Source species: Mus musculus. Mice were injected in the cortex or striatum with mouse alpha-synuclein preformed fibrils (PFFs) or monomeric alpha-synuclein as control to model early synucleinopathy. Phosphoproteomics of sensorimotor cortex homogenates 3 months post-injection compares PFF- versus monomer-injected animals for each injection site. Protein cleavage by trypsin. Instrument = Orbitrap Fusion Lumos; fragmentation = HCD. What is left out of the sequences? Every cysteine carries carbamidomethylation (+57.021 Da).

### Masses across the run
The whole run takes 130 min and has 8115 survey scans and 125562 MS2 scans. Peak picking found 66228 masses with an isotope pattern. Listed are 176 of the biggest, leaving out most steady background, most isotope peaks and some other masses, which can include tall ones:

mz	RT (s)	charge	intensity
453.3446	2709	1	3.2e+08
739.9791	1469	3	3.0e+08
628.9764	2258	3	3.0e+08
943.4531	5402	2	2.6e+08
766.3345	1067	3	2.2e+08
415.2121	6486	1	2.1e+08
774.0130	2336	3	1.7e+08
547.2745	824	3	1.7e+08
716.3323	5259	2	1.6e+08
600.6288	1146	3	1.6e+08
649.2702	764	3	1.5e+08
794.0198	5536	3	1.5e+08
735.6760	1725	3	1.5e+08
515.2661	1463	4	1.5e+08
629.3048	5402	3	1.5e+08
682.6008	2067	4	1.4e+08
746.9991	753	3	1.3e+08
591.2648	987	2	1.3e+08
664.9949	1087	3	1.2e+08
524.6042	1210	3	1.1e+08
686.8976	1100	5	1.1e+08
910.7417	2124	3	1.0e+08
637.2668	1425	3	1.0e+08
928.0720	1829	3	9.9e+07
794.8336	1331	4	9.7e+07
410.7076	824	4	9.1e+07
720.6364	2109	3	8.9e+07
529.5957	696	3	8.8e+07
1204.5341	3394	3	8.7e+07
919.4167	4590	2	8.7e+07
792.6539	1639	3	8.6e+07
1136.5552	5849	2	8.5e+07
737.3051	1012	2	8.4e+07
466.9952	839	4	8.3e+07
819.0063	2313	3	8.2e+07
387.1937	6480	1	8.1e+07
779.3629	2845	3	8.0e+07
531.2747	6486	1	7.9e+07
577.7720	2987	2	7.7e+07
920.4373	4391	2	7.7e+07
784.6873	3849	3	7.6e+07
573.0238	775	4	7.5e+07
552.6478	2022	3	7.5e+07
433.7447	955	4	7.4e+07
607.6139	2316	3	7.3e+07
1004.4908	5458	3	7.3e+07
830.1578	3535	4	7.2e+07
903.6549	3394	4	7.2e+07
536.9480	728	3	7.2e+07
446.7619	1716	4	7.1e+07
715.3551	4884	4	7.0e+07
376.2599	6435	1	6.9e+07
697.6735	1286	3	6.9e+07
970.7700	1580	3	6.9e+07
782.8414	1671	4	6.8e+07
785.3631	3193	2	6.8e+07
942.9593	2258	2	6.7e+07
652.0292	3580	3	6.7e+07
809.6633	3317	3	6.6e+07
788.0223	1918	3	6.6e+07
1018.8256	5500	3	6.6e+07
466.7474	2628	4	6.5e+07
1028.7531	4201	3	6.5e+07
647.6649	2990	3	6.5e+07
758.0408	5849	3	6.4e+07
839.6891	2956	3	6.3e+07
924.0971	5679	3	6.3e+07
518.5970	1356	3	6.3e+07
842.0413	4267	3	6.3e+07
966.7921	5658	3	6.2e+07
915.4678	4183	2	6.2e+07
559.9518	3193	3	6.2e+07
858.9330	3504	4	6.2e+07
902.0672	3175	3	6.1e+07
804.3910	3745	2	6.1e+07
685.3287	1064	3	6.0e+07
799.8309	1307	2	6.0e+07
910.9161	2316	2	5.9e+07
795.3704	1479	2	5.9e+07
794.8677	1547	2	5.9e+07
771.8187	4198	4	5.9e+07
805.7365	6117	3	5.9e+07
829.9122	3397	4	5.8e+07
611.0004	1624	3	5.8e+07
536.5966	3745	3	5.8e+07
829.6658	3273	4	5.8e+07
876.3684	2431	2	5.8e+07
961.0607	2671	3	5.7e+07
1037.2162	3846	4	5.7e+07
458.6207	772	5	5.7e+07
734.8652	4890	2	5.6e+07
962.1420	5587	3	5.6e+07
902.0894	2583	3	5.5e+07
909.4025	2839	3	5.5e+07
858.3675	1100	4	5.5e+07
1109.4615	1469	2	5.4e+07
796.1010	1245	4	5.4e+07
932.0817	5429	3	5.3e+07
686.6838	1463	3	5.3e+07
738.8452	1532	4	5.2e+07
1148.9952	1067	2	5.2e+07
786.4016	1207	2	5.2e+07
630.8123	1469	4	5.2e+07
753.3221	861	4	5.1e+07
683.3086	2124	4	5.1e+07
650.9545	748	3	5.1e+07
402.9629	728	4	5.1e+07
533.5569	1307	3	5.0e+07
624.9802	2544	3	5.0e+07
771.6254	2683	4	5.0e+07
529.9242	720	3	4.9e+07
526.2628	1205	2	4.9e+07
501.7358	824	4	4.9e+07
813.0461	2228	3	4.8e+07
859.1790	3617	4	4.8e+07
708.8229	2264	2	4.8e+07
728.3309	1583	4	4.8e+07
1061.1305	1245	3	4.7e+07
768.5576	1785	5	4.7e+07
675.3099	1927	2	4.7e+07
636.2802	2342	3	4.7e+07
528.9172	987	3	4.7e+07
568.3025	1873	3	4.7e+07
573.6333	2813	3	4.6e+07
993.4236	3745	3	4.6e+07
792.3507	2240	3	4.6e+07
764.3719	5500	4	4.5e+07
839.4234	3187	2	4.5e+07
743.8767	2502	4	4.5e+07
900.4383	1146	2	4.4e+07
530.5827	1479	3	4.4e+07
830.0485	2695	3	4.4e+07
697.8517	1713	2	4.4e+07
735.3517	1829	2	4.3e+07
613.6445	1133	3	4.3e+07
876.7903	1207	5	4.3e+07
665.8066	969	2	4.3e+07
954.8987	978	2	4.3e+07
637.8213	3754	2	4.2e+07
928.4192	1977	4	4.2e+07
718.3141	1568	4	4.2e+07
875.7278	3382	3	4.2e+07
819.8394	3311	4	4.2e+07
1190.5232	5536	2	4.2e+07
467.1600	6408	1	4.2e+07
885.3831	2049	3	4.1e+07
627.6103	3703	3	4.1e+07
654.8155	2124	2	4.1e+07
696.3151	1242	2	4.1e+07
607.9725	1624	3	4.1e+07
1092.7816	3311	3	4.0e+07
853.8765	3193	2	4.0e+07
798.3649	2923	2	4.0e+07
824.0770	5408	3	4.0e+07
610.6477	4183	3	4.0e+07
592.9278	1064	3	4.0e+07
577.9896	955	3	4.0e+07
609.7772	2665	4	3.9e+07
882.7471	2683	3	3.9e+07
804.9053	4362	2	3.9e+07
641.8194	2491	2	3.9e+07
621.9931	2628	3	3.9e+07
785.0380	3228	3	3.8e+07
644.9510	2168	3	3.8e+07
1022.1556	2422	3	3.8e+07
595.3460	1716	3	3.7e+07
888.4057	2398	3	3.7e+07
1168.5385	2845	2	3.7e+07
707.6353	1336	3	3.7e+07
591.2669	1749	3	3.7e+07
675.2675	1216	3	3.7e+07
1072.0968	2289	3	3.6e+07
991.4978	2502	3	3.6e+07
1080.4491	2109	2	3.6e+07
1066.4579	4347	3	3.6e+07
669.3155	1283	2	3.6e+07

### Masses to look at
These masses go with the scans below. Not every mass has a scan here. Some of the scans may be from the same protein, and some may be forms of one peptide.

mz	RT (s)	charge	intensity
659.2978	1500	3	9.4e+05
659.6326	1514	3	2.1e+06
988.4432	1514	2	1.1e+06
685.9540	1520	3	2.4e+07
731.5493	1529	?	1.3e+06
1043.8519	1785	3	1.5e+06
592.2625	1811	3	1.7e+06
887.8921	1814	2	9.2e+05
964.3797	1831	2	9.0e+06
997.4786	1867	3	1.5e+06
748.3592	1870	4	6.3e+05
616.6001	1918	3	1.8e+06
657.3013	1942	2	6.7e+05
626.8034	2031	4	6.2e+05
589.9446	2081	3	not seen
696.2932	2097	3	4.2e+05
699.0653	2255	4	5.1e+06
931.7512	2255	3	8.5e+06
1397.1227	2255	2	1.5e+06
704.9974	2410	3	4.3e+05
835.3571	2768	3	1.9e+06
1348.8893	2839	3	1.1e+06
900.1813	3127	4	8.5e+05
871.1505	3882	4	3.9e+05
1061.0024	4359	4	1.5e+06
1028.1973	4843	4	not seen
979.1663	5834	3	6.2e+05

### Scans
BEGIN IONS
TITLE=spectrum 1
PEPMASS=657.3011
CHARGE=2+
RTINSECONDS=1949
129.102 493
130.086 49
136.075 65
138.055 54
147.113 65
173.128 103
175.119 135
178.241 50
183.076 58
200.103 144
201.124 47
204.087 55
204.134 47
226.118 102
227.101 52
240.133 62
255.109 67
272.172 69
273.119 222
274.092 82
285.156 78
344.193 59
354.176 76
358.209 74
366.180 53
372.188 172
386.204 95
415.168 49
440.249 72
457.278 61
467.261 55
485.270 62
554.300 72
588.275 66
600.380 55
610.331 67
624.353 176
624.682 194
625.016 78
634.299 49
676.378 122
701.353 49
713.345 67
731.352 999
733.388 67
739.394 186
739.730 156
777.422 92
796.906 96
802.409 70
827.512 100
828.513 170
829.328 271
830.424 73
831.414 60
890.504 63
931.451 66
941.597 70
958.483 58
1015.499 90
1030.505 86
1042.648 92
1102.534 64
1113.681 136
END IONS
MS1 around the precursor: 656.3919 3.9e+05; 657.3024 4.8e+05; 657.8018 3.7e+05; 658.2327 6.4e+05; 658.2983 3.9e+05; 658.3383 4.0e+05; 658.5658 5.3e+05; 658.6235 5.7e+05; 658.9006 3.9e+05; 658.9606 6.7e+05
Candidate peptides:
1. LSGGAVPS(+79.97)ASMTR - toss-up, 60%
2. LSGGAVPSAS(+79.97)MTR - long shot, 35%
Same sequence; the site is what is uncertain.
Protein: Protein NDRG4 (Ndrg4, Q8BTG7)
Fragment matches for the leading candidate: 173.13: a2, 175.12: y1, 201.12: b2, 240.13: b3-18, 273.12: internal-SGGA, 285.16: internal-GGAV, 358.21: a5, 366.18: y7-98^2, 386.20: b5, 415.17: y7^2, 457.28: a6, 467.26: b6-18, 485.27: b6, 634.30: y6-98, 731.35: y7-98, 829.33: y7, 830.42: y8-98, 958.48: y10-98, 1015.50: y11-98, 1102.53: y12-98

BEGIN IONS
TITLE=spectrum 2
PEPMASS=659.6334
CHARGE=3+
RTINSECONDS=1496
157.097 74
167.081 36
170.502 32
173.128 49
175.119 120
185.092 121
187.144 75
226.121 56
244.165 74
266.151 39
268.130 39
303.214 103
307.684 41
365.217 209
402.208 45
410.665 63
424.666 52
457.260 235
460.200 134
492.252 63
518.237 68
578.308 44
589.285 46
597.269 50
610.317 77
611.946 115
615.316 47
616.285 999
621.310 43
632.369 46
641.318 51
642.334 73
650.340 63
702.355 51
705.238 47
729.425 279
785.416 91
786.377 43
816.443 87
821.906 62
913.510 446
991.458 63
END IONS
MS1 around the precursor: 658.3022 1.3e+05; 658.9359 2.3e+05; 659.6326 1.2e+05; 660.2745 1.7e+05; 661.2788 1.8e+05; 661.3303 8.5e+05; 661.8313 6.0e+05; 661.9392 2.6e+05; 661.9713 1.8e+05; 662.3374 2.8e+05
Candidate peptides:
1. TS(+79.97)SKESS(+79.97)PVPSPTLDRK isolated at M+1 - long shot, 15%
2. T(+79.97)SSKESS(+79.97)PVPSPTLDRK isolated at M+1 - long shot, 15%
3. TSS(+79.97)KESS(+79.97)PVPSPTLDRK isolated at M+1 - long shot, 15%
4. TSSKES(+79.97)S(+79.97)PVPSPTLDRK isolated at M+1 - long shot, 10%
Same sequence; the site is what is uncertain.
Protein: Spectrin beta chain, non-erythrocytic 1 (Sptbn1, Q62261), if the peptide is right
Fragment matches for the leading candidate: 303.21: y2, 307.68: y5-18^2, 365.22: y6^2, 457.26: y8^2, 632.37: y5, 729.43: y6, 913.51: y8

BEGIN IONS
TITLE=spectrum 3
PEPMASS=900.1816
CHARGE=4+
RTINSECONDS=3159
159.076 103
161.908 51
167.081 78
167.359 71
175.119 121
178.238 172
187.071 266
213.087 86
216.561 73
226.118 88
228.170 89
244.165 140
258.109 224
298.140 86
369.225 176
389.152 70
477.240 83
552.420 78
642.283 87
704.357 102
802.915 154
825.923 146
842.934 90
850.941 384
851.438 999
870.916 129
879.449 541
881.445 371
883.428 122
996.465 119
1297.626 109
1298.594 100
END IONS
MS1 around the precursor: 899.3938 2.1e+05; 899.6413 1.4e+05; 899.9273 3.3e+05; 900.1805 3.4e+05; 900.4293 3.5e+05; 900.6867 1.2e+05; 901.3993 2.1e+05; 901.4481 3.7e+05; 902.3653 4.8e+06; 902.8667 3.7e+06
Candidate peptides:
1. GEAMATVVKPEES(+79.97)PAEVTSPVGPEKDPGSAAEPPR isolated at M+1 - long shot, 25%
2. GEAMATVVKPEESPAEVTS(+79.97)PVGPEKDPGSAAEPPR isolated at M+1 - long shot, 25%
Same sequence; the site is what is uncertain.
Protein: SR-related and CTD-associated factor 4 (Scaf4, Q7TSH6), if the peptide is right
Fragment matches for the leading candidate: 159.08: a2, 175.12: y1, 187.07: b2, 258.11: b3, 298.14: internal-PAE, 369.23: y3, 389.15: b4, 642.28: b7-18, 704.36: y14^2, 881.45: y9, 996.47: y10, 1298.59: y25-17^2

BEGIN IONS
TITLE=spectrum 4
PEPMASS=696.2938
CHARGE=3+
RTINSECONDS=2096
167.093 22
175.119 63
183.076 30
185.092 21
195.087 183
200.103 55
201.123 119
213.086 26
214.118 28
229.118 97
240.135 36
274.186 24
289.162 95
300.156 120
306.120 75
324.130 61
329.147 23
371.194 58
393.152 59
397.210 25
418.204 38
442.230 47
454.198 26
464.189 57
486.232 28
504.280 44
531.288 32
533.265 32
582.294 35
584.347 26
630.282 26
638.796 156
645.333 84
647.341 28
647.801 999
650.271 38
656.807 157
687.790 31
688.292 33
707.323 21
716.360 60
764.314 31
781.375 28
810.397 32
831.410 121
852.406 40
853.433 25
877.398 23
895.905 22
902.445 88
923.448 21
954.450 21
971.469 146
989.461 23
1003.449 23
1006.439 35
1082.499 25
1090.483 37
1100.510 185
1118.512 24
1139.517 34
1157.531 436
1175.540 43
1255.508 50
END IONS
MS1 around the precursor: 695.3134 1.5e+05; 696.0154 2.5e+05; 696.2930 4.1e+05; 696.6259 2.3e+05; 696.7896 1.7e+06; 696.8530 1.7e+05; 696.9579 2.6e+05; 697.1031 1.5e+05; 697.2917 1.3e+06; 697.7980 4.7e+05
Candidate peptides:
1. AQSSAMHSVSSMS(+79.97)PDTEVR - likely, 80%
2. AQSSAMHSVSS(+79.97)MSPDTEVR - long shot, 5%
Same sequence; the site is what is uncertain.
Protein: Tyrosine-protein phosphatase non-receptor type 1 (Ptpn1, P35821)
Fragment matches for the leading candidate: 175.12: y1, 183.08: b2-17, 200.10: b2, 274.19: y2, 504.28: y4, 638.80: y12-98^2, 687.79: y12^2, 688.29: y12^2 13C, 707.32: y13-98^2, 716.36: y6, 1003.45: y9-98, 1090.48: y10-98

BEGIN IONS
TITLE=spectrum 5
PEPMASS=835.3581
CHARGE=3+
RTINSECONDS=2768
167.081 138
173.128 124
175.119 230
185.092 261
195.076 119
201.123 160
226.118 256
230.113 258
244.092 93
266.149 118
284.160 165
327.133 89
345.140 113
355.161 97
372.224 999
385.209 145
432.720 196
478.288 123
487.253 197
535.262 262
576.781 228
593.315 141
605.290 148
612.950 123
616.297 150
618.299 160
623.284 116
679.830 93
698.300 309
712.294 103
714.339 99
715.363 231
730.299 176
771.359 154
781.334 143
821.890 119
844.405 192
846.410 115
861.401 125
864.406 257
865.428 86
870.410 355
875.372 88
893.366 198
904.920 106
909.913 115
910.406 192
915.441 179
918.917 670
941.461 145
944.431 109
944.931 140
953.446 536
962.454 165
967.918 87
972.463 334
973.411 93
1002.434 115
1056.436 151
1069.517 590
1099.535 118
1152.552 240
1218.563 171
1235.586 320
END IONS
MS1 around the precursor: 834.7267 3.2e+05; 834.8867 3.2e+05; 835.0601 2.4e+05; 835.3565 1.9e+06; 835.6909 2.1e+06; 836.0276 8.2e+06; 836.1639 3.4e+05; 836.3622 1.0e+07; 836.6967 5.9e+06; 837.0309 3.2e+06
Candidate peptides:
1. LSTTPS(+79.97)PTNS(+79.97)LHEDGVDDFRR - toss-up, 55%
2. LSTT(+79.97)PSPTNS(+79.97)LHEDGVDDFRR - long shot, 30%
3. LST(+79.97)TPSPTNS(+79.97)LHEDGVDDFRR - long shot, 15%
Same sequence; the site is what is uncertain.
Protein: TOX high mobility group box family member 4 (Tox4, Q8BU11)
Fragment matches for the leading candidate: 173.13: a2, 175.12: y1, 201.12: b2, 284.16: b3-18, 385.21: b4-18, 432.72: y7^2, 478.29: y3, 593.32: y4, 623.28: y10^2, 679.83: y11^2, 714.34: y12-98^2, 771.36: y13-98^2, 870.41: y15-98^2, 1002.43: y17-98^2

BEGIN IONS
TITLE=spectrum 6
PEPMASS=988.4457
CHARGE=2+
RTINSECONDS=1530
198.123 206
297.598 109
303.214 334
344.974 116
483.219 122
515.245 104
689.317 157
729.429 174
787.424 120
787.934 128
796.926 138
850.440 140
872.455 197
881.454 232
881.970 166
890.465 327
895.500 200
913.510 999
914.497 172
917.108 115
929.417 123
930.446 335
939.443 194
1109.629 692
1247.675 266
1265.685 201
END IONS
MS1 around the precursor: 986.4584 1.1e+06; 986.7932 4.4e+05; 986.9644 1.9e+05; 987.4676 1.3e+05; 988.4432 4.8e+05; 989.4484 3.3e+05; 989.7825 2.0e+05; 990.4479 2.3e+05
Candidate peptides:
1. TS(+79.97)SKESS(+79.97)PVPSPTLDRK - long shot, 35%
2. TSS(+79.97)KESS(+79.97)PVPSPTLDRK - long shot, 30%
3. T(+79.97)SSKESS(+79.97)PVPSPTLDRK - long shot, 15%
Same sequence; the site is what is uncertain.
Protein: Spectrin beta chain, non-erythrocytic 1 (Sptbn1, Q62261), if the peptide is right
Fragment matches for the leading candidate: 303.21: y2, 515.25: b5-98, 729.43: y6, 895.50: y8-18, 913.51: y8, 929.42: y16-17^2, 939.44: p-98^2, 1109.63: y10, 1265.69: y12-98

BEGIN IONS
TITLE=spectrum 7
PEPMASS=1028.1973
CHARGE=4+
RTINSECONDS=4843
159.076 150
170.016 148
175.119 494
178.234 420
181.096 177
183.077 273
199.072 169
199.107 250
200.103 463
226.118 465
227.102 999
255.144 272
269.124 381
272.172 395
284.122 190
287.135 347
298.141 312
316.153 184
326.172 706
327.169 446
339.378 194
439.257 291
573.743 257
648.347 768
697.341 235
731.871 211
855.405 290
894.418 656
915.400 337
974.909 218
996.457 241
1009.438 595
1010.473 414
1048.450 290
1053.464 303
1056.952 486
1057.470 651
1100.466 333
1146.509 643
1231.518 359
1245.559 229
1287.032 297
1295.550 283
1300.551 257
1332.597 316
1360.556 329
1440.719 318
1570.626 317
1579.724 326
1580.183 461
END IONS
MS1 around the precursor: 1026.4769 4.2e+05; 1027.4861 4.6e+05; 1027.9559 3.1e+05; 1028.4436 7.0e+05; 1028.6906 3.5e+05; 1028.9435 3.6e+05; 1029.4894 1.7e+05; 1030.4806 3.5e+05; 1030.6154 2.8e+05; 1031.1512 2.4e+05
Candidate peptides:
1. AQSASVES(+79.97)IPEVLEECTSPADHSDSASVHDMDYVNPR - toss-up, 50%
2. AQSAS(+79.97)VESIPEVLEECTSPADHSDSASVHDMDYVNPR - long shot, 25%
3. AQSASVESIPEVLEECTS(+79.97)PADHSDSASVHDMDYVNPR - long shot, 5%
4. AQSASVESIPEVLEECT(+79.97)SPADHSDSASVHDMDYVNPR - long shot, 5%
Same sequence; the site is what is uncertain.
Protein: Golgi-specific brefeldin A-resistance guanine nucleotide exchange factor 1 (Gbf1, Q6DFZ1)
Fragment matches for the leading candidate: 159.08: internal-SA, 175.12: y1, 183.08: b2-17, 199.11: internal-PE-28, 200.10: b2, 227.10: internal-PE, 255.14: y2-17, 269.12: b3-18, 272.17: y2, 284.12: internal-PAD, 287.14: b3, 326.17: internal-PEV, 439.26: internal-IPEV, 573.74: y9^2, 648.35: y5, 697.34: internal-PEVLEE, 855.41: b9-98, 894.42: y7, 915.40: y16^2, 1009.44: y8, 1048.45: y19-17^2, 1056.95: y19^2, 1100.47: y20^2, 1146.51: y9, 1245.56: y10, 1287.03: y23-17^2, 1295.55: y23^2, 1332.60: y11

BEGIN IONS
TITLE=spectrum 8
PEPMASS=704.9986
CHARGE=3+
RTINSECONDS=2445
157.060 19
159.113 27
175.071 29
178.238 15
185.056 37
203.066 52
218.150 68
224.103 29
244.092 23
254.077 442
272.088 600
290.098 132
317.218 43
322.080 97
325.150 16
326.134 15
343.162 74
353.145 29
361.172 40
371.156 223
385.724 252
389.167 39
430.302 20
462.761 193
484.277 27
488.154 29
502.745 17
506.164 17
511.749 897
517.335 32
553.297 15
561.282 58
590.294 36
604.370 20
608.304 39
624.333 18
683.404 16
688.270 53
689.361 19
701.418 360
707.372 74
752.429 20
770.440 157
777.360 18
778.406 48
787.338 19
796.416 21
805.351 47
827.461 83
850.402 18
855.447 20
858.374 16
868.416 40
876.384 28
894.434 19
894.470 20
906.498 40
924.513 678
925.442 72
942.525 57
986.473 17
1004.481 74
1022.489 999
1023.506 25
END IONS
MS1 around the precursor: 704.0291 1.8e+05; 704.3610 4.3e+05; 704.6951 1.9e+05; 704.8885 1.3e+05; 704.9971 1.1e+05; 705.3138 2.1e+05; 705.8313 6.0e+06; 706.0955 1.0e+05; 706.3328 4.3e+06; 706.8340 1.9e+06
Candidate peptides: no confident match

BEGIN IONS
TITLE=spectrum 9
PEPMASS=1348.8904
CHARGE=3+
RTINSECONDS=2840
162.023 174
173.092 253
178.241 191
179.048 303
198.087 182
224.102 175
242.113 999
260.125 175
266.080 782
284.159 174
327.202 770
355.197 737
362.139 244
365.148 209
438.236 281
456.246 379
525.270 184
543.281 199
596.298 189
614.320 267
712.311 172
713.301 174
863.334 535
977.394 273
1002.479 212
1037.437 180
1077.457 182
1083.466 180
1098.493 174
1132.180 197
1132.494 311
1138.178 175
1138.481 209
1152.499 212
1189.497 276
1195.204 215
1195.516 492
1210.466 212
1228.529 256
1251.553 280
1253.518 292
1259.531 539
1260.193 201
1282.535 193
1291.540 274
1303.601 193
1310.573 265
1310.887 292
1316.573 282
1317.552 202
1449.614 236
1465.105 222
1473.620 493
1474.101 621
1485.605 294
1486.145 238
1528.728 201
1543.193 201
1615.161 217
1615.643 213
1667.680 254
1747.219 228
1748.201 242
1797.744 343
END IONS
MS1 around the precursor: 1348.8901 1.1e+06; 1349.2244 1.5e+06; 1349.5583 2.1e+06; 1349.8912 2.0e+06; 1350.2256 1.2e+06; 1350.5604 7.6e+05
Candidate peptides:
1. TASLTSASS(+79.97)VDGSRPQPCAHSDSSEGMGQVNHTMEVSC - long shot, 20%
2. TAS(+79.97)LTSASSVDGSRPQPCAHSDSSEGMGQVNHTMEVSC - long shot, 15%
3. TASLTS(+79.97)ASSVDGSRPQPCAHSDSSEGMGQVNHTMEVSC - long shot, 15%
4. TASLTSAS(+79.97)SVDGSRPQPCAHSDSSEGMGQVNHTMEVSC - long shot, 10%
Same sequence; the site is what is uncertain.
Protein: Protein NDRG4 (Ndrg4, Q8BTG7), if the peptide is right
Fragment matches for the leading candidate: 173.09: b2, 179.05: y1, 242.11: b3-18, 260.13: b3, 266.08: y2, 355.20: b4-18, 362.14: internal-TME, 365.15: y3, 456.25: b5-18, 543.28: b6-18, 614.32: b7-18, 863.33: y7, 977.39: y8, 1002.48: b11-98, 1037.44: b20-17^2, 1138.48: b22-17^2, 1210.47: y22^2, 1449.61: y13

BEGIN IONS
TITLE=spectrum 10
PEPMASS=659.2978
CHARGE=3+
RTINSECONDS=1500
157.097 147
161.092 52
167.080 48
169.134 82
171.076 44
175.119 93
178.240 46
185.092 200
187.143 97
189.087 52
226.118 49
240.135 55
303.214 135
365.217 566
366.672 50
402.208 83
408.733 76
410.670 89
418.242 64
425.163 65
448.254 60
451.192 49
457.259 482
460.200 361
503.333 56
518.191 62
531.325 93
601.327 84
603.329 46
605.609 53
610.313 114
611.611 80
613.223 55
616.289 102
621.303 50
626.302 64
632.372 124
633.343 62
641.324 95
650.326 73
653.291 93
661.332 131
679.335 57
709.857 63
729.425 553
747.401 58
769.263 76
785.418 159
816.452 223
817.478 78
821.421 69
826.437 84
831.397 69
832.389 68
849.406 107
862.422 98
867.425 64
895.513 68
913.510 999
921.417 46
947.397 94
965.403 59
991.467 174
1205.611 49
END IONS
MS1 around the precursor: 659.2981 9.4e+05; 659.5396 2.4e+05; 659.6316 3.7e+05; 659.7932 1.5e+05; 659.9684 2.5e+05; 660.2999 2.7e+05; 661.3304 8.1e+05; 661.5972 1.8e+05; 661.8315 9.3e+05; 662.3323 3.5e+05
Candidate peptides:
1. TSS(+79.97)KESS(+79.97)PVPSPTLDRK - toss-up, 50%
2. TS(+79.97)SKESS(+79.97)PVPSPTLDRK - long shot, 15%
3. TSS(+79.97)KES(+79.97)SPVPSPTLDRK - long shot, 15%
4. T(+79.97)SSKESS(+79.97)PVPSPTLDRK - long shot, 10%
Same sequence; the site is what is uncertain.
Protein: Spectrin beta chain, non-erythrocytic 1 (Sptbn1, Q62261)
Fragment matches for the leading candidate: 157.10: internal-PS-28, 161.09: a2, 167.08: internal-PS-18, 171.08: b2-18, 185.09: internal-PS, 189.09: b2, 303.21: y2, 365.22: y6^2, 408.73: y7^2, 418.24: y3, 448.25: y8-18^2, 457.26: y8^2, 531.33: y4, 613.22: b5, 632.37: y5, 633.34: y12-98^2, 653.29: p-18^3, 729.43: y6, 816.45: y7, 913.51: y8, 965.40: b9-98

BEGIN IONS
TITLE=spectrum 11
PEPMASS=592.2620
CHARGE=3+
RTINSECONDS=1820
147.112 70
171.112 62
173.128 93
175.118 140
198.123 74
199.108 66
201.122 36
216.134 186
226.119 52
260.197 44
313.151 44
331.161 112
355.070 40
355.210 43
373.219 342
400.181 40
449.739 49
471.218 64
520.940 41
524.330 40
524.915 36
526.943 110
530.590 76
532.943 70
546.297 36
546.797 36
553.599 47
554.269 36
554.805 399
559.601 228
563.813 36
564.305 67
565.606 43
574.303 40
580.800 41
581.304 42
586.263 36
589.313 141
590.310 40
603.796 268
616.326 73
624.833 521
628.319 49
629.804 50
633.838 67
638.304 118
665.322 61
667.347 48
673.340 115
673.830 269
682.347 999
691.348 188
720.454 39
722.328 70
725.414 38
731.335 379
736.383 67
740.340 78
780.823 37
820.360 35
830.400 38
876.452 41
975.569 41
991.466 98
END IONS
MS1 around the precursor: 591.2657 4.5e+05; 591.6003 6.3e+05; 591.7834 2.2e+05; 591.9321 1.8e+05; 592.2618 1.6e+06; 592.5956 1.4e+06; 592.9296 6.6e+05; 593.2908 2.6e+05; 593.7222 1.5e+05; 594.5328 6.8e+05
Candidate peptides:
1. SKDAS(+79.97)PINRWS(+79.97)PTR - near certain, 98%
Protein: Serine/threonine-protein kinase PRP4 homolog (Prp4k, Q61136)
Fragment matches: 175.12: y1, 198.12: b2-18, 199.11: b2-17, 216.13: b2, 313.15: b3-18, 331.16: b3, 355.21: y3-18, 373.22: y3, 449.74: y7-98^2, 471.22: b5-98, 554.81: y9-98^2, 559.60: p-98^3, 586.26: p-18^3, 603.80: y9^2, 628.32: y5-98, 638.30: y10-98^2, 673.83: y11-98^2, 731.34: y12-98^2

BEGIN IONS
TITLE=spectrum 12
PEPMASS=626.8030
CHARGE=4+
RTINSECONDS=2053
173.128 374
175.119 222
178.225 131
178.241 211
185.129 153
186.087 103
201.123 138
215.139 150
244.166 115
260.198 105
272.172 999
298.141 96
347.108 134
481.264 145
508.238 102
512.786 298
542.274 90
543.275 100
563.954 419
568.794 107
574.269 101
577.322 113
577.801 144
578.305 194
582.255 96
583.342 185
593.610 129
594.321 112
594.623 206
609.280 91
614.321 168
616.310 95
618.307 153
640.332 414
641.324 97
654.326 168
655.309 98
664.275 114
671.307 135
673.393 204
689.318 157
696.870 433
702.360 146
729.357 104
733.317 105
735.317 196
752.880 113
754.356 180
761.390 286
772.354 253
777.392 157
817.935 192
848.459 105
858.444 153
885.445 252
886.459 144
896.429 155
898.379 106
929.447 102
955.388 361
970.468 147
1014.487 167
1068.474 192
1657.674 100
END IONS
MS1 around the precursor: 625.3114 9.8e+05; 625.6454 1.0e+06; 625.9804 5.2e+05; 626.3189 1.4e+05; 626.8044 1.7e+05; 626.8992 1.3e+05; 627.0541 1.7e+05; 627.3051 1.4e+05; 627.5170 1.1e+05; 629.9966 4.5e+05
Candidate peptides:
1. RQEGAETLELS(+79.97)ADGRPVTTHTR - toss-up, 55%
2. RQEGAETLELSADGRPVTT(+79.97)HTR - long shot, 20%
3. RQEGAETLELSADGRPVT(+79.97)THTR - long shot, 10%
4. RQEGAETLELSADGRPVTTHT(+79.97)R - long shot, 5%
Same sequence; the site is what is uncertain.
Protein: Vesicular glutamate transporter 1 (Slc17a7, Q3TXX4)
Fragment matches for the leading candidate: 175.12: y1, 512.79: y9^2, 542.27: b5, 640.33: y12-98^2, 671.31: b6, 689.32: y12^2, 696.87: y13-98^2, 754.36: b7-18, 761.39: y14-98^2, 772.35: b7, 817.94: y15-98^2, 885.45: b8, 1014.49: b9

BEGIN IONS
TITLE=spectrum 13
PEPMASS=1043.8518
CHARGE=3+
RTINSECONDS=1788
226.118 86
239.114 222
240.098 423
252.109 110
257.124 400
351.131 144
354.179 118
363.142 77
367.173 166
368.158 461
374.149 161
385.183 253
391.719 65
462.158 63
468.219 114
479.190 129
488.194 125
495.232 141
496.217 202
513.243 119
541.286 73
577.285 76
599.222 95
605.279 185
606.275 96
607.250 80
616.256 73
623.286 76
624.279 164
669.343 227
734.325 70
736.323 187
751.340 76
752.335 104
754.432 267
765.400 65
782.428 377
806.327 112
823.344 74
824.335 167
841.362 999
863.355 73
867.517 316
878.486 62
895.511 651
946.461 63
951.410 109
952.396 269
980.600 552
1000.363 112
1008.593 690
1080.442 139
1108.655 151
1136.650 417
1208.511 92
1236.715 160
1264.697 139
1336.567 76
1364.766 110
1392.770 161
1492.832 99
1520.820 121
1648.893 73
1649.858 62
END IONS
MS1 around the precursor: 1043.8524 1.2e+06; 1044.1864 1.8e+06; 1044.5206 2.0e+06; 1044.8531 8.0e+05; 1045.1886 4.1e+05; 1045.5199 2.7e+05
Candidate peptides:
1. RQQQQLLIQQQQQQQQQQPQQNHMS - near certain, 99%
Protein: Protein lin-7 homolog A (Lin7a, Q8JZS0)
Fragment matches: 226.12: internal-QP, 252.11: internal-NH, 257.12: internal-QQ, 354.18: internal-QQP, 374.15: y3, 385.18: internal-QQQ, 391.72: b6^2, 468.22: internal-PQQN, 488.19: y4, 513.24: internal-QQQQ, 541.29: b4, 599.22: y5-17, 605.28: internal-PQQNH, 616.26: y5, 669.34: b5, 736.32: internal-PQQNHM, 754.43: a6, 765.40: b6-17, 782.43: b6, 823.34: y7-18, 824.34: y7-17, 841.36: y7, 867.52: a7, 878.49: b7-17, 895.51: b7, 951.41: y8-18, 952.40: y8-17, 980.60: a8, 1008.59: b8, 1080.44: y9-17, 1108.66: a9, 1136.65: b9, 1208.51: y10-17, 1236.72: a10, 1264.70: b10, 1336.57: y11-17, 1392.77: b11, 1492.83: a12, 1520.82: b12, 1648.89: b13

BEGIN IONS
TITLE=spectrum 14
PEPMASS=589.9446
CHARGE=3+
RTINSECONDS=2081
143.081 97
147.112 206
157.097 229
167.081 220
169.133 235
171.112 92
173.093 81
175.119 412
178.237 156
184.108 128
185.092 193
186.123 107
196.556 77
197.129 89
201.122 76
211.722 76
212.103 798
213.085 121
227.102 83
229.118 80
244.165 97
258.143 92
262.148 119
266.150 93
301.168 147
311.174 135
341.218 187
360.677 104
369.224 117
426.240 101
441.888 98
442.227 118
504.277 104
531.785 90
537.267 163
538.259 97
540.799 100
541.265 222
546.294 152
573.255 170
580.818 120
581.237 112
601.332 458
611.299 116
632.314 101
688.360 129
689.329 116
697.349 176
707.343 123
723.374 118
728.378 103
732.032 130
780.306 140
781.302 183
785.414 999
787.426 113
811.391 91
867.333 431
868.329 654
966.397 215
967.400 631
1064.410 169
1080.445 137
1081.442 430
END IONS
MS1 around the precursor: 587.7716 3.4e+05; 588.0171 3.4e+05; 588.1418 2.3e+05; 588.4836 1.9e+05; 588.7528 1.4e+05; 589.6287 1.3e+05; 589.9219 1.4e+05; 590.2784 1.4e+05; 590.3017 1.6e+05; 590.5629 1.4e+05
Candidate peptides:
1. TSSKESS(+79.97)PVPSPTLDR - toss-up, 55%
2. TSSKES(+79.97)SPVPSPTLDR - long shot, 15%
3. TS(+79.97)SKESSPVPSPTLDR - long shot, 5%
4. T(+79.97)SSKESSPVPSPTLDR - long shot, 5%
Same sequence; the site is what is uncertain.
Protein: Spectrin beta chain, non-erythrocytic 1 (Sptbn1, Q62261)
Fragment matches for the leading candidate: 175.12: y1, 301.17: y5^2, 504.28: y4, 601.33: y5, 611.30: internal-PSPTLD, 688.36: y6, 785.41: y7

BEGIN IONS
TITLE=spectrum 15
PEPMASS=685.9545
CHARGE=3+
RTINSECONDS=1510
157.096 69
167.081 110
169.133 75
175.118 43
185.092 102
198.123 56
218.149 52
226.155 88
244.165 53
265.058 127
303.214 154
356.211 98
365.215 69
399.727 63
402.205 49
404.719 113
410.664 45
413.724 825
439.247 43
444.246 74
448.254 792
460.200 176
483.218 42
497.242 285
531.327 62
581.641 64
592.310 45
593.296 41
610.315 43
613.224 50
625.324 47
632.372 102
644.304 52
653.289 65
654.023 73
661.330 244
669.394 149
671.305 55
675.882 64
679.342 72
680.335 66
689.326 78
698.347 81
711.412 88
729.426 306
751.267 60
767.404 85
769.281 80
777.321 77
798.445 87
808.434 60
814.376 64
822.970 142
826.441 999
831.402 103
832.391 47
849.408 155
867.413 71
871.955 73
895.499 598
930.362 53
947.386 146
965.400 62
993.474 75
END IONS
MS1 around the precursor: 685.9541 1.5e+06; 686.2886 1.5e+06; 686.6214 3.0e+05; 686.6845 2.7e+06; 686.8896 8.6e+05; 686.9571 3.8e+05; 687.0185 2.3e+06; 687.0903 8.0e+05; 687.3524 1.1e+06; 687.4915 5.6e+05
Candidate peptides:
1. T(+79.97)SSKESS(+79.97)PVPS(+79.97)PTLDRK - long shot, 30%
2. TS(+79.97)SKESS(+79.97)PVPS(+79.97)PTLDRK - long shot, 20%
3. TSS(+79.97)KESS(+79.97)PVPS(+79.97)PTLDRK - long shot, 20%
4. T(+79.97)SSKES(+79.97)SPVPS(+79.97)PTLDRK - long shot, 5%
Same sequence; the site is what is uncertain.
Protein: Spectrin beta chain, non-erythrocytic 1 (Sptbn1, Q62261), if the peptide is right
Fragment matches for the leading candidate: 303.21: y2, 356.21: y6-18^2, 365.22: y6^2, 399.73: y7-98^2, 448.25: y8-98^2, 497.24: y8^2, 531.33: y4, 613.22: b5, 632.37: y5, 653.29: p-98^3, 711.41: y6-18, 729.43: y6, 769.28: b7-98, 798.45: y7-98, 895.50: y8-98, 965.40: b9-98, 993.47: y8

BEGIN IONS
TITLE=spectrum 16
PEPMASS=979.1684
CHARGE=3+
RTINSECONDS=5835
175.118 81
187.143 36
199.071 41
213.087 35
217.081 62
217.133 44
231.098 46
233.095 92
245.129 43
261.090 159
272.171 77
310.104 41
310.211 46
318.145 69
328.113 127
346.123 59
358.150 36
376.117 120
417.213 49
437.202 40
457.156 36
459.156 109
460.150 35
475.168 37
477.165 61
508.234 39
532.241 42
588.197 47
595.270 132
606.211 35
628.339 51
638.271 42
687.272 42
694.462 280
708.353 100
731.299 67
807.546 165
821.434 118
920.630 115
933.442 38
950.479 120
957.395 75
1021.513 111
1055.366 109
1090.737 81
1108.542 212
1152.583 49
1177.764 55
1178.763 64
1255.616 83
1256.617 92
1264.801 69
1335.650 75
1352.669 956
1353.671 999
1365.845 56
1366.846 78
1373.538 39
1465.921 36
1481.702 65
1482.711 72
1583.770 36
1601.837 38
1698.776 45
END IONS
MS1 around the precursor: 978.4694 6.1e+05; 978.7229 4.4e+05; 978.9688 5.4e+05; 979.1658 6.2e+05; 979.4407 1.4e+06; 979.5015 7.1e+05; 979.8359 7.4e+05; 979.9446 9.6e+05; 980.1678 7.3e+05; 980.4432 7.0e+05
Candidate peptides:
1. S(+79.97)DSRSESPEPGYVVTSSGLLLPVLLPR - long shot, 35%
2. SDSRSES(+79.97)PEPGYVVTSSGLLLPVLLPR - long shot, 35%
3. SDSRS(+79.97)ESPEPGYVVTSSGLLLPVLLPR - long shot, 10%
4. SDS(+79.97)RSESPEPGYVVTSSGLLLPVLLPR - long shot, 5%
Same sequence; the site is what is uncertain.
Protein: Alsin (Als2, Q920R0)
Fragment matches for the leading candidate: 175.12: y1, 272.17: y2, 694.46: y6, 731.30: b7-98, 807.55: y7, 920.63: y8, 957.40: b9-98, 1055.37: b9, 1090.74: y10, 1177.76: y11, 1178.76: y11 13C, 1264.80: y12, 1365.85: y13, 1366.85: y13 13C
Further peaks fit a co-eluting peptide: MEDTEPFSAELLSAMMR, 2+, precursor 979.44. Ions: 261.09: b2, 376.12: b3, 437.20: y3, 477.17: b4, 508.23: y4, 595.27: y5, 606.21: b5, 708.35: y6, 821.43: y7, 950.48: y8, 1021.51: y9, 1108.54: y10, 1255.62: y11, 1352.67: y12

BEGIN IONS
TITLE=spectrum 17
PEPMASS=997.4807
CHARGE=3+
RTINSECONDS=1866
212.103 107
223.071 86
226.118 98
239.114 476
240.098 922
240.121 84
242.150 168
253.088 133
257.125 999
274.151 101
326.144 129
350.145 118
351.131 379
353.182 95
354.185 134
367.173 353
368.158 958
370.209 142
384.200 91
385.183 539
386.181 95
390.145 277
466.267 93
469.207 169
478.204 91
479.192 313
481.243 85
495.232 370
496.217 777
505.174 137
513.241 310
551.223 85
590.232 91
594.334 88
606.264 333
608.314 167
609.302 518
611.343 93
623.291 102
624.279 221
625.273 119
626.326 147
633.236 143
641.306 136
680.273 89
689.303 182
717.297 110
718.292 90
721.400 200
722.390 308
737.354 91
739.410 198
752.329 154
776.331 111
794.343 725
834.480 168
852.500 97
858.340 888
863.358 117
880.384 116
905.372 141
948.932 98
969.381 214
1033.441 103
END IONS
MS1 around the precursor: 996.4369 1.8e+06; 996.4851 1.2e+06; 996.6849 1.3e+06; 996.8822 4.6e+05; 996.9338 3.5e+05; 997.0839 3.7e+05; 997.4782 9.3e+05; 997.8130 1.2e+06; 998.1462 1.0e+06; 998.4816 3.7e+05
Candidate peptides:
1. QQQQLLIQQQQQQQQQQPQQN(+0.98)HM(+15.99)S - very likely, 90%
Protein: Protein lin-7 homolog A (Lin7a, Q8JZS0)
Fragment matches: 226.12: internal-QP, 239.11: b2-18, 240.10: b2-17, 242.15: internal-QL, 253.09: y2, 257.13: b2, 326.14: y3-64, 367.17: b3-18, 368.16: b3-17, 370.21: internal-QQL, 385.18: b3, 390.15: y3, 469.21: internal-PQQN(+0.98), 495.23: b4-18, 496.22: b4-17, 505.17: y4, 513.24: b4, 606.26: internal-PQQN(+0.98)H, 608.31: b5-18, 609.30: b5-17, 626.33: b5, 633.24: y5, 721.40: b6-18, 722.39: b6-17, 739.41: b6, 794.34: y7-64, 834.48: b7-18, 852.50: b7, 858.34: y7, 969.38: y8-17

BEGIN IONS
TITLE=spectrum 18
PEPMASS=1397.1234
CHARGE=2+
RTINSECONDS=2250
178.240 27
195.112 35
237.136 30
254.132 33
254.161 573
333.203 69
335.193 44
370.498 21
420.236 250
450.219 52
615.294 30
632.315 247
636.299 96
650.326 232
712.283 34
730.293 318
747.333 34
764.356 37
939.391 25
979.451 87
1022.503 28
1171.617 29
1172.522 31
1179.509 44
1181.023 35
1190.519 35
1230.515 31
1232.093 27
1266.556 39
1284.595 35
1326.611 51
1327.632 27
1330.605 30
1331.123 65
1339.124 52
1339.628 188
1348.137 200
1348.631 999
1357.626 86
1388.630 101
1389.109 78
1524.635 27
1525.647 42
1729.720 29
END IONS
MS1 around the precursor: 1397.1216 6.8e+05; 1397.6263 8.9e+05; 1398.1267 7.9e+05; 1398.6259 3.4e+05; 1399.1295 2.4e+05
Candidate peptides:
1. RPPS(+79.97)PDPNTKVSEEAESQQWDTSK - very likely, 90%
Protein: Spectrin beta chain, non-erythrocytic 1 (Sptbn1, Q62261)
Fragment matches: 195.11: internal-PP, 237.14: b2-17, 254.16: b2, 333.20: b3-18, 335.19: y3, 420.24: b4-98, 450.22: y4, 632.32: b6-98, 636.30: y5, 712.28: b6-18, 730.29: b6, 747.33: y6-17, 764.36: y6, 979.45: y8, 1171.62: b11-98, 1172.52: b20^2, 1348.14: p-98^2, 1524.64: y13, 1525.65: y13 13C

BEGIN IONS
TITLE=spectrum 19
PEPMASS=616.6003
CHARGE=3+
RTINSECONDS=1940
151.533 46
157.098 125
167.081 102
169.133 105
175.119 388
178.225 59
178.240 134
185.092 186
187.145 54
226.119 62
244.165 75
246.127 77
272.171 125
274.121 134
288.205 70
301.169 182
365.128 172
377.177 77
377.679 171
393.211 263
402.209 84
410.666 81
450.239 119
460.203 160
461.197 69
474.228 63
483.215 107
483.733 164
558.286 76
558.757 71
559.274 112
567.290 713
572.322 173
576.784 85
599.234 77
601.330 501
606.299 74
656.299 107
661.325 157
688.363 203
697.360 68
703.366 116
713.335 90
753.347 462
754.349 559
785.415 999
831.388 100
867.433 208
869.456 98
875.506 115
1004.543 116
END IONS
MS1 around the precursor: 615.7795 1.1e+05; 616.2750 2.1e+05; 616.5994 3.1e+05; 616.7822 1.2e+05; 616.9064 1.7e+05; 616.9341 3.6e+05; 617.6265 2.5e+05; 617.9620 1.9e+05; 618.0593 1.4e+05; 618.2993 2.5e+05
Candidate peptides:
1. TS(+79.97)SKESS(+79.97)PVPSPTLDR - long shot, 25%
2. TSSKES(+79.97)S(+79.97)PVPSPTLDR - long shot, 20%
3. TSS(+79.97)KESS(+79.97)PVPSPTLDR - long shot, 20%
4. T(+79.97)SSKESS(+79.97)PVPSPTLDR - long shot, 10%
Same sequence; the site is what is uncertain.
Protein: Spectrin beta chain, non-erythrocytic 1 (Sptbn1, Q62261), if the peptide is right
Fragment matches for the leading candidate: 175.12: y1, 301.17: y5^2, 393.21: y7^2, 601.33: y5, 688.36: y6, 785.42: y7

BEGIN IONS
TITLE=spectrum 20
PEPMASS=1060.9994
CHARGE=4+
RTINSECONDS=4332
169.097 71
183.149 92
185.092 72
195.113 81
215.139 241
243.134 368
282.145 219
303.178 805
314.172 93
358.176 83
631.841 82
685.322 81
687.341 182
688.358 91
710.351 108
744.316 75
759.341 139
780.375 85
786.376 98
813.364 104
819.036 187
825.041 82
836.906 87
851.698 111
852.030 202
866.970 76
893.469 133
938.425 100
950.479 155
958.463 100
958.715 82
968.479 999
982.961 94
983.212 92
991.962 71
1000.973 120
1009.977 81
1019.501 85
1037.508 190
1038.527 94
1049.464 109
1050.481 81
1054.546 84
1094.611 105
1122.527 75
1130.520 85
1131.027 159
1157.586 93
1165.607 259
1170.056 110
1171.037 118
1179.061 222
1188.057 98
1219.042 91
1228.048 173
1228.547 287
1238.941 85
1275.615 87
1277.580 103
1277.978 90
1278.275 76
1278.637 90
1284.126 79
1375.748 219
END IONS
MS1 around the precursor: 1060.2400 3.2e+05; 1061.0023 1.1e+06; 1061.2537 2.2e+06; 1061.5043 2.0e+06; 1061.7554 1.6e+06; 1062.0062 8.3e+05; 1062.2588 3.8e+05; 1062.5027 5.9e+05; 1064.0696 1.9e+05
Candidate peptides:
1. LEAPPSPSLGSGLGSKPLPPYPTEPSS(+79.97)PERS(+79.97)PPSPATDQR - toss-up, 45%
2. LEAPPSPSLGSGLGSKPLPPYPT(+79.97)EPSSPERS(+79.97)PPSPATDQR - long shot, 15%
3. LEAPPSPSLGSGLGSKPLPPYPTEPS(+79.97)SPERS(+79.97)PPSPATDQR - long shot, 10%
4. LEAPPSPSLGSGLGSKPLPPYPTEPSS(+79.97)PERSPPS(+79.97)PATDQR - long shot, 10%
Same sequence; the site is what is uncertain.
Protein: Capping protein, Arp2/3 and myosin-I linker protein 2 (Carmil2, Q3V3V9), if the peptide is right
Fragment matches for the leading candidate: 169.10: internal-AP, 185.09: internal-PS, 195.11: internal-PP, 215.14: a2, 243.13: b2, 282.15: internal-PPS, 303.18: y2, 314.17: b3, 358.18: internal-PPY, 685.32: internal-PPYPTE, 687.34: y6, 710.35: y13-98^2, 759.34: y13^2, 851.70: y22^3, 852.03: y22^3 13C, 968.48: y9, 1037.51: y10-98, 1049.46: y19-98^2, 1228.05: y22-98^2, 1228.55: y22-98^2 13C

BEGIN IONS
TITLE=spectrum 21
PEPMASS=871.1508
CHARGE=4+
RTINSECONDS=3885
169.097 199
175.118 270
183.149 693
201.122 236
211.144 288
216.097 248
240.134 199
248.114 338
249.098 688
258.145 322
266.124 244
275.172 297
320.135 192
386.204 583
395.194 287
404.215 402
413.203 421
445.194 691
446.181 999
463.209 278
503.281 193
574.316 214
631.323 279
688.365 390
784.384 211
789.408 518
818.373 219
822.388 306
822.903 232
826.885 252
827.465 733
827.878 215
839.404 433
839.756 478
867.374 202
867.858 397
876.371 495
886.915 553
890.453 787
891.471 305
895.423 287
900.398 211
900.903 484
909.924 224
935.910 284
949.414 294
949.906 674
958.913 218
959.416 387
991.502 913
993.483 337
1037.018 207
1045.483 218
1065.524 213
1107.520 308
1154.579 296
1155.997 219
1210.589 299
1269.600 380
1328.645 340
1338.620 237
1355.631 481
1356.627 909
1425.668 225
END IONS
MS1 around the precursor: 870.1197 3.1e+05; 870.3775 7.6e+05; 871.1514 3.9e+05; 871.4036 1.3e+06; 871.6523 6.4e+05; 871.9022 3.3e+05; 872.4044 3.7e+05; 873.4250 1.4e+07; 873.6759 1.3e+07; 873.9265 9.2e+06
Candidate peptides:
1. QHAGS(+79.97)PPTDMRPAPTSGFPISDYTTTNAVEQK - likely, 80%
Protein: Multiple PDZ domain protein (Mpdz, Q8VBX6), if the peptide is right
Fragment matches: 169.10: internal-PA, 183.15: internal-PI-28, 201.12: internal-IS, 211.14: internal-PI, 216.10: internal-TN, 248.11: b2-18, 249.10: b2-17, 258.15: y2-17, 266.12: b2, 275.17: y2, 320.14: b3-17, 386.20: y3-18, 404.22: y3, 413.20: internal-PISD, 463.21: b5-98, 503.28: y4, 574.32: y5, 688.37: y6, 789.41: y7, 876.37: b17-17^2, 890.45: y8, 949.41: b18-18^2, 949.91: b18-17^2, 991.50: y9, 1154.58: y10, 1156.00: b22-17^2, 1269.60: y11, 1338.62: y12-18, 1355.63: y25-17^2, 1356.63: y12, 1425.67: b14-98

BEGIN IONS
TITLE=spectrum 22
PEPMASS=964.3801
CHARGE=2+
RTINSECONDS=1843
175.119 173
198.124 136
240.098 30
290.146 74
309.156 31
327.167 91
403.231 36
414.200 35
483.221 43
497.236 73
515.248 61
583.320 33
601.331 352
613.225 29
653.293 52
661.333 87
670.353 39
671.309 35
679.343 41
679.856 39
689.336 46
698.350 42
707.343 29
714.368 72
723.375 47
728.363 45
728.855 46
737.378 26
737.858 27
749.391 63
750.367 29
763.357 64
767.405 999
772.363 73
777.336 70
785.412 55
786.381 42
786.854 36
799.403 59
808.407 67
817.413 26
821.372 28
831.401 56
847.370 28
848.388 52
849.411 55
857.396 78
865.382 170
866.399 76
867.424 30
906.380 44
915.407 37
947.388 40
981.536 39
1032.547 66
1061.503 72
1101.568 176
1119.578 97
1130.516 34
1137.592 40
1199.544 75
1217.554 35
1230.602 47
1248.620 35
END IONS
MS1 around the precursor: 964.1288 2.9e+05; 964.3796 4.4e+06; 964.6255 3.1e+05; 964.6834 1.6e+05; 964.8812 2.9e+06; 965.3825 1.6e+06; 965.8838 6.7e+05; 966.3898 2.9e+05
Candidate peptides:
1. T(+79.97)SSKESS(+79.97)PVPS(+79.97)PTLDR - long shot, 25%
2. TSS(+79.97)KESS(+79.97)PVPS(+79.97)PTLDR - long shot, 20%
3. TS(+79.97)SKESS(+79.97)PVPS(+79.97)PTLDR - long shot, 20%
4. T(+79.97)SSKES(+79.97)SPVPS(+79.97)PTLDR - long shot, 10%
Same sequence; the site is what is uncertain.
Protein: Spectrin beta chain, non-erythrocytic 1 (Sptbn1, Q62261), if the peptide is right
Fragment matches for the leading candidate: 175.12: y1, 290.15: y2, 403.23: y3, 515.25: b5-98, 583.32: y5-18, 601.33: y5, 613.23: b5, 670.35: y6-98, 737.86: y13-98^2, 767.41: y7-98, 847.37: y7-18, 865.38: y7, 1061.50: y9, 1130.52: y10-98, 1217.55: y11-98

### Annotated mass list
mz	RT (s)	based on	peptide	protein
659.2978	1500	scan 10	TSS(+79.97)KESS(+79.97)PVPSPTLDRK (site uncertain)	Sptbn1
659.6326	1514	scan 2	TS(+79.97)SKESS(+79.97)PVPSPTLDRK isolated at M+1 (only a guess)	Sptbn1, if the peptide is right
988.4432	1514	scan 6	TS(+79.97)SKESS(+79.97)PVPSPTLDRK (only a guess)	Sptbn1, if the peptide is right
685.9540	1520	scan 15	T(+79.97)SSKESS(+79.97)PVPS(+79.97)PTLDRK (only a guess)	Sptbn1, if the peptide is right
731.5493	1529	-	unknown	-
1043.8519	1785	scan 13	RQQQQLLIQQQQQQQQQQPQQNHMS	Lin7a
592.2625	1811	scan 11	SKDAS(+79.97)PINRWS(+79.97)PTR	Prp4k
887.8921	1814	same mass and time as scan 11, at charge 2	SKDAS(+79.97)PINRWS(+79.97)PTR	Prp4k
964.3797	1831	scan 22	T(+79.97)SSKESS(+79.97)PVPS(+79.97)PTLDR (only a guess)	Sptbn1, if the peptide is right
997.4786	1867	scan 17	QQQQLLIQQQQQQQQQQPQQN(+0.98)HM(+15.99)S	Lin7a
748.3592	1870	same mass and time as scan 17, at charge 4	QQQQLLIQQQQQQQQQQPQQN(+0.98)HM(+15.99)S	Lin7a
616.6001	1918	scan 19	TS(+79.97)SKESS(+79.97)PVPSPTLDR (only a guess)	Sptbn1, if the peptide is right
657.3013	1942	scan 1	LSGGAVPS(+79.97)ASMTR (site uncertain)	Ndrg4
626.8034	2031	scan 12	RQEGAETLELS(+79.97)ADGRPVTTHTR (site uncertain)	Slc17a7
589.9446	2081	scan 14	TSSKESS(+79.97)PVPSPTLDR (site uncertain)	Sptbn1
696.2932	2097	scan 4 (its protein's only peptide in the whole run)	AQSSAMHSVSSMS(+79.97)PDTEVR (site uncertain)	Ptpn1 (rests on one peptide)
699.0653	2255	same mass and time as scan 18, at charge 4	RPPS(+79.97)PDPNTKVSEEAESQQWDTSK	Sptbn1
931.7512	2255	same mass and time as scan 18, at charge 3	RPPS(+79.97)PDPNTKVSEEAESQQWDTSK	Sptbn1
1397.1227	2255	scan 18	RPPS(+79.97)PDPNTKVSEEAESQQWDTSK	Sptbn1
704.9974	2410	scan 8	unknown	-
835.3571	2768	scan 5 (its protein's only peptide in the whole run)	LSTTPS(+79.97)PTNS(+79.97)LHEDGVDDFRR (site uncertain)	Tox4 (rests on one peptide)
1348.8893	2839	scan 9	TASLTSASS(+79.97)VDGSRPQPCAHSDSSEGMGQVNHTMEVSC (only a guess)	Ndrg4, if the peptide is right
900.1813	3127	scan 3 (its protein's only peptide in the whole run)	GEAMATVVKPEES(+79.97)PAEVTSPVGPEKDPGSAAEPPR isolated at M+1 (only a guess)	Scaf4, if the peptide is right (rests on one peptide)
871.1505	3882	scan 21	QHAGS(+79.97)PPTDMRPAPTSGFPISDYTTTNAVEQK (uncertain)	Mpdz, if the peptide is right
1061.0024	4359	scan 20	LEAPPSPSLGSGLGSKPLPPYPTEPSS(+79.97)PERS(+79.97)PPSPATDQR (only a guess)	Carmil2, if the peptide is right
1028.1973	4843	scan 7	AQSASVES(+79.97)IPEVLEECTSPADHSDSASVHDMDYVNPR (site uncertain)	Gbf1
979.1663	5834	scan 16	S(+79.97)DSRSESPEPGYVVTSSGLLLPVLLPR (site uncertain)	Als2

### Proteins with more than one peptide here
- Scans 10, 14 and 18: 3 peptides of Spectrin beta chain, non-erythrocytic 1 (Sptbn1, Q62261). These scans cover residues 2099-2122 and 2158-2174 of its 2363 residues. Scans 2, 6, 15, 19 and 22 may belong here too.
- Scans 13 and 17: 2 peptides of Protein lin-7 homolog A (Lin7a, Q8JZS0). These scans cover residues 209-233 of its 233 residues.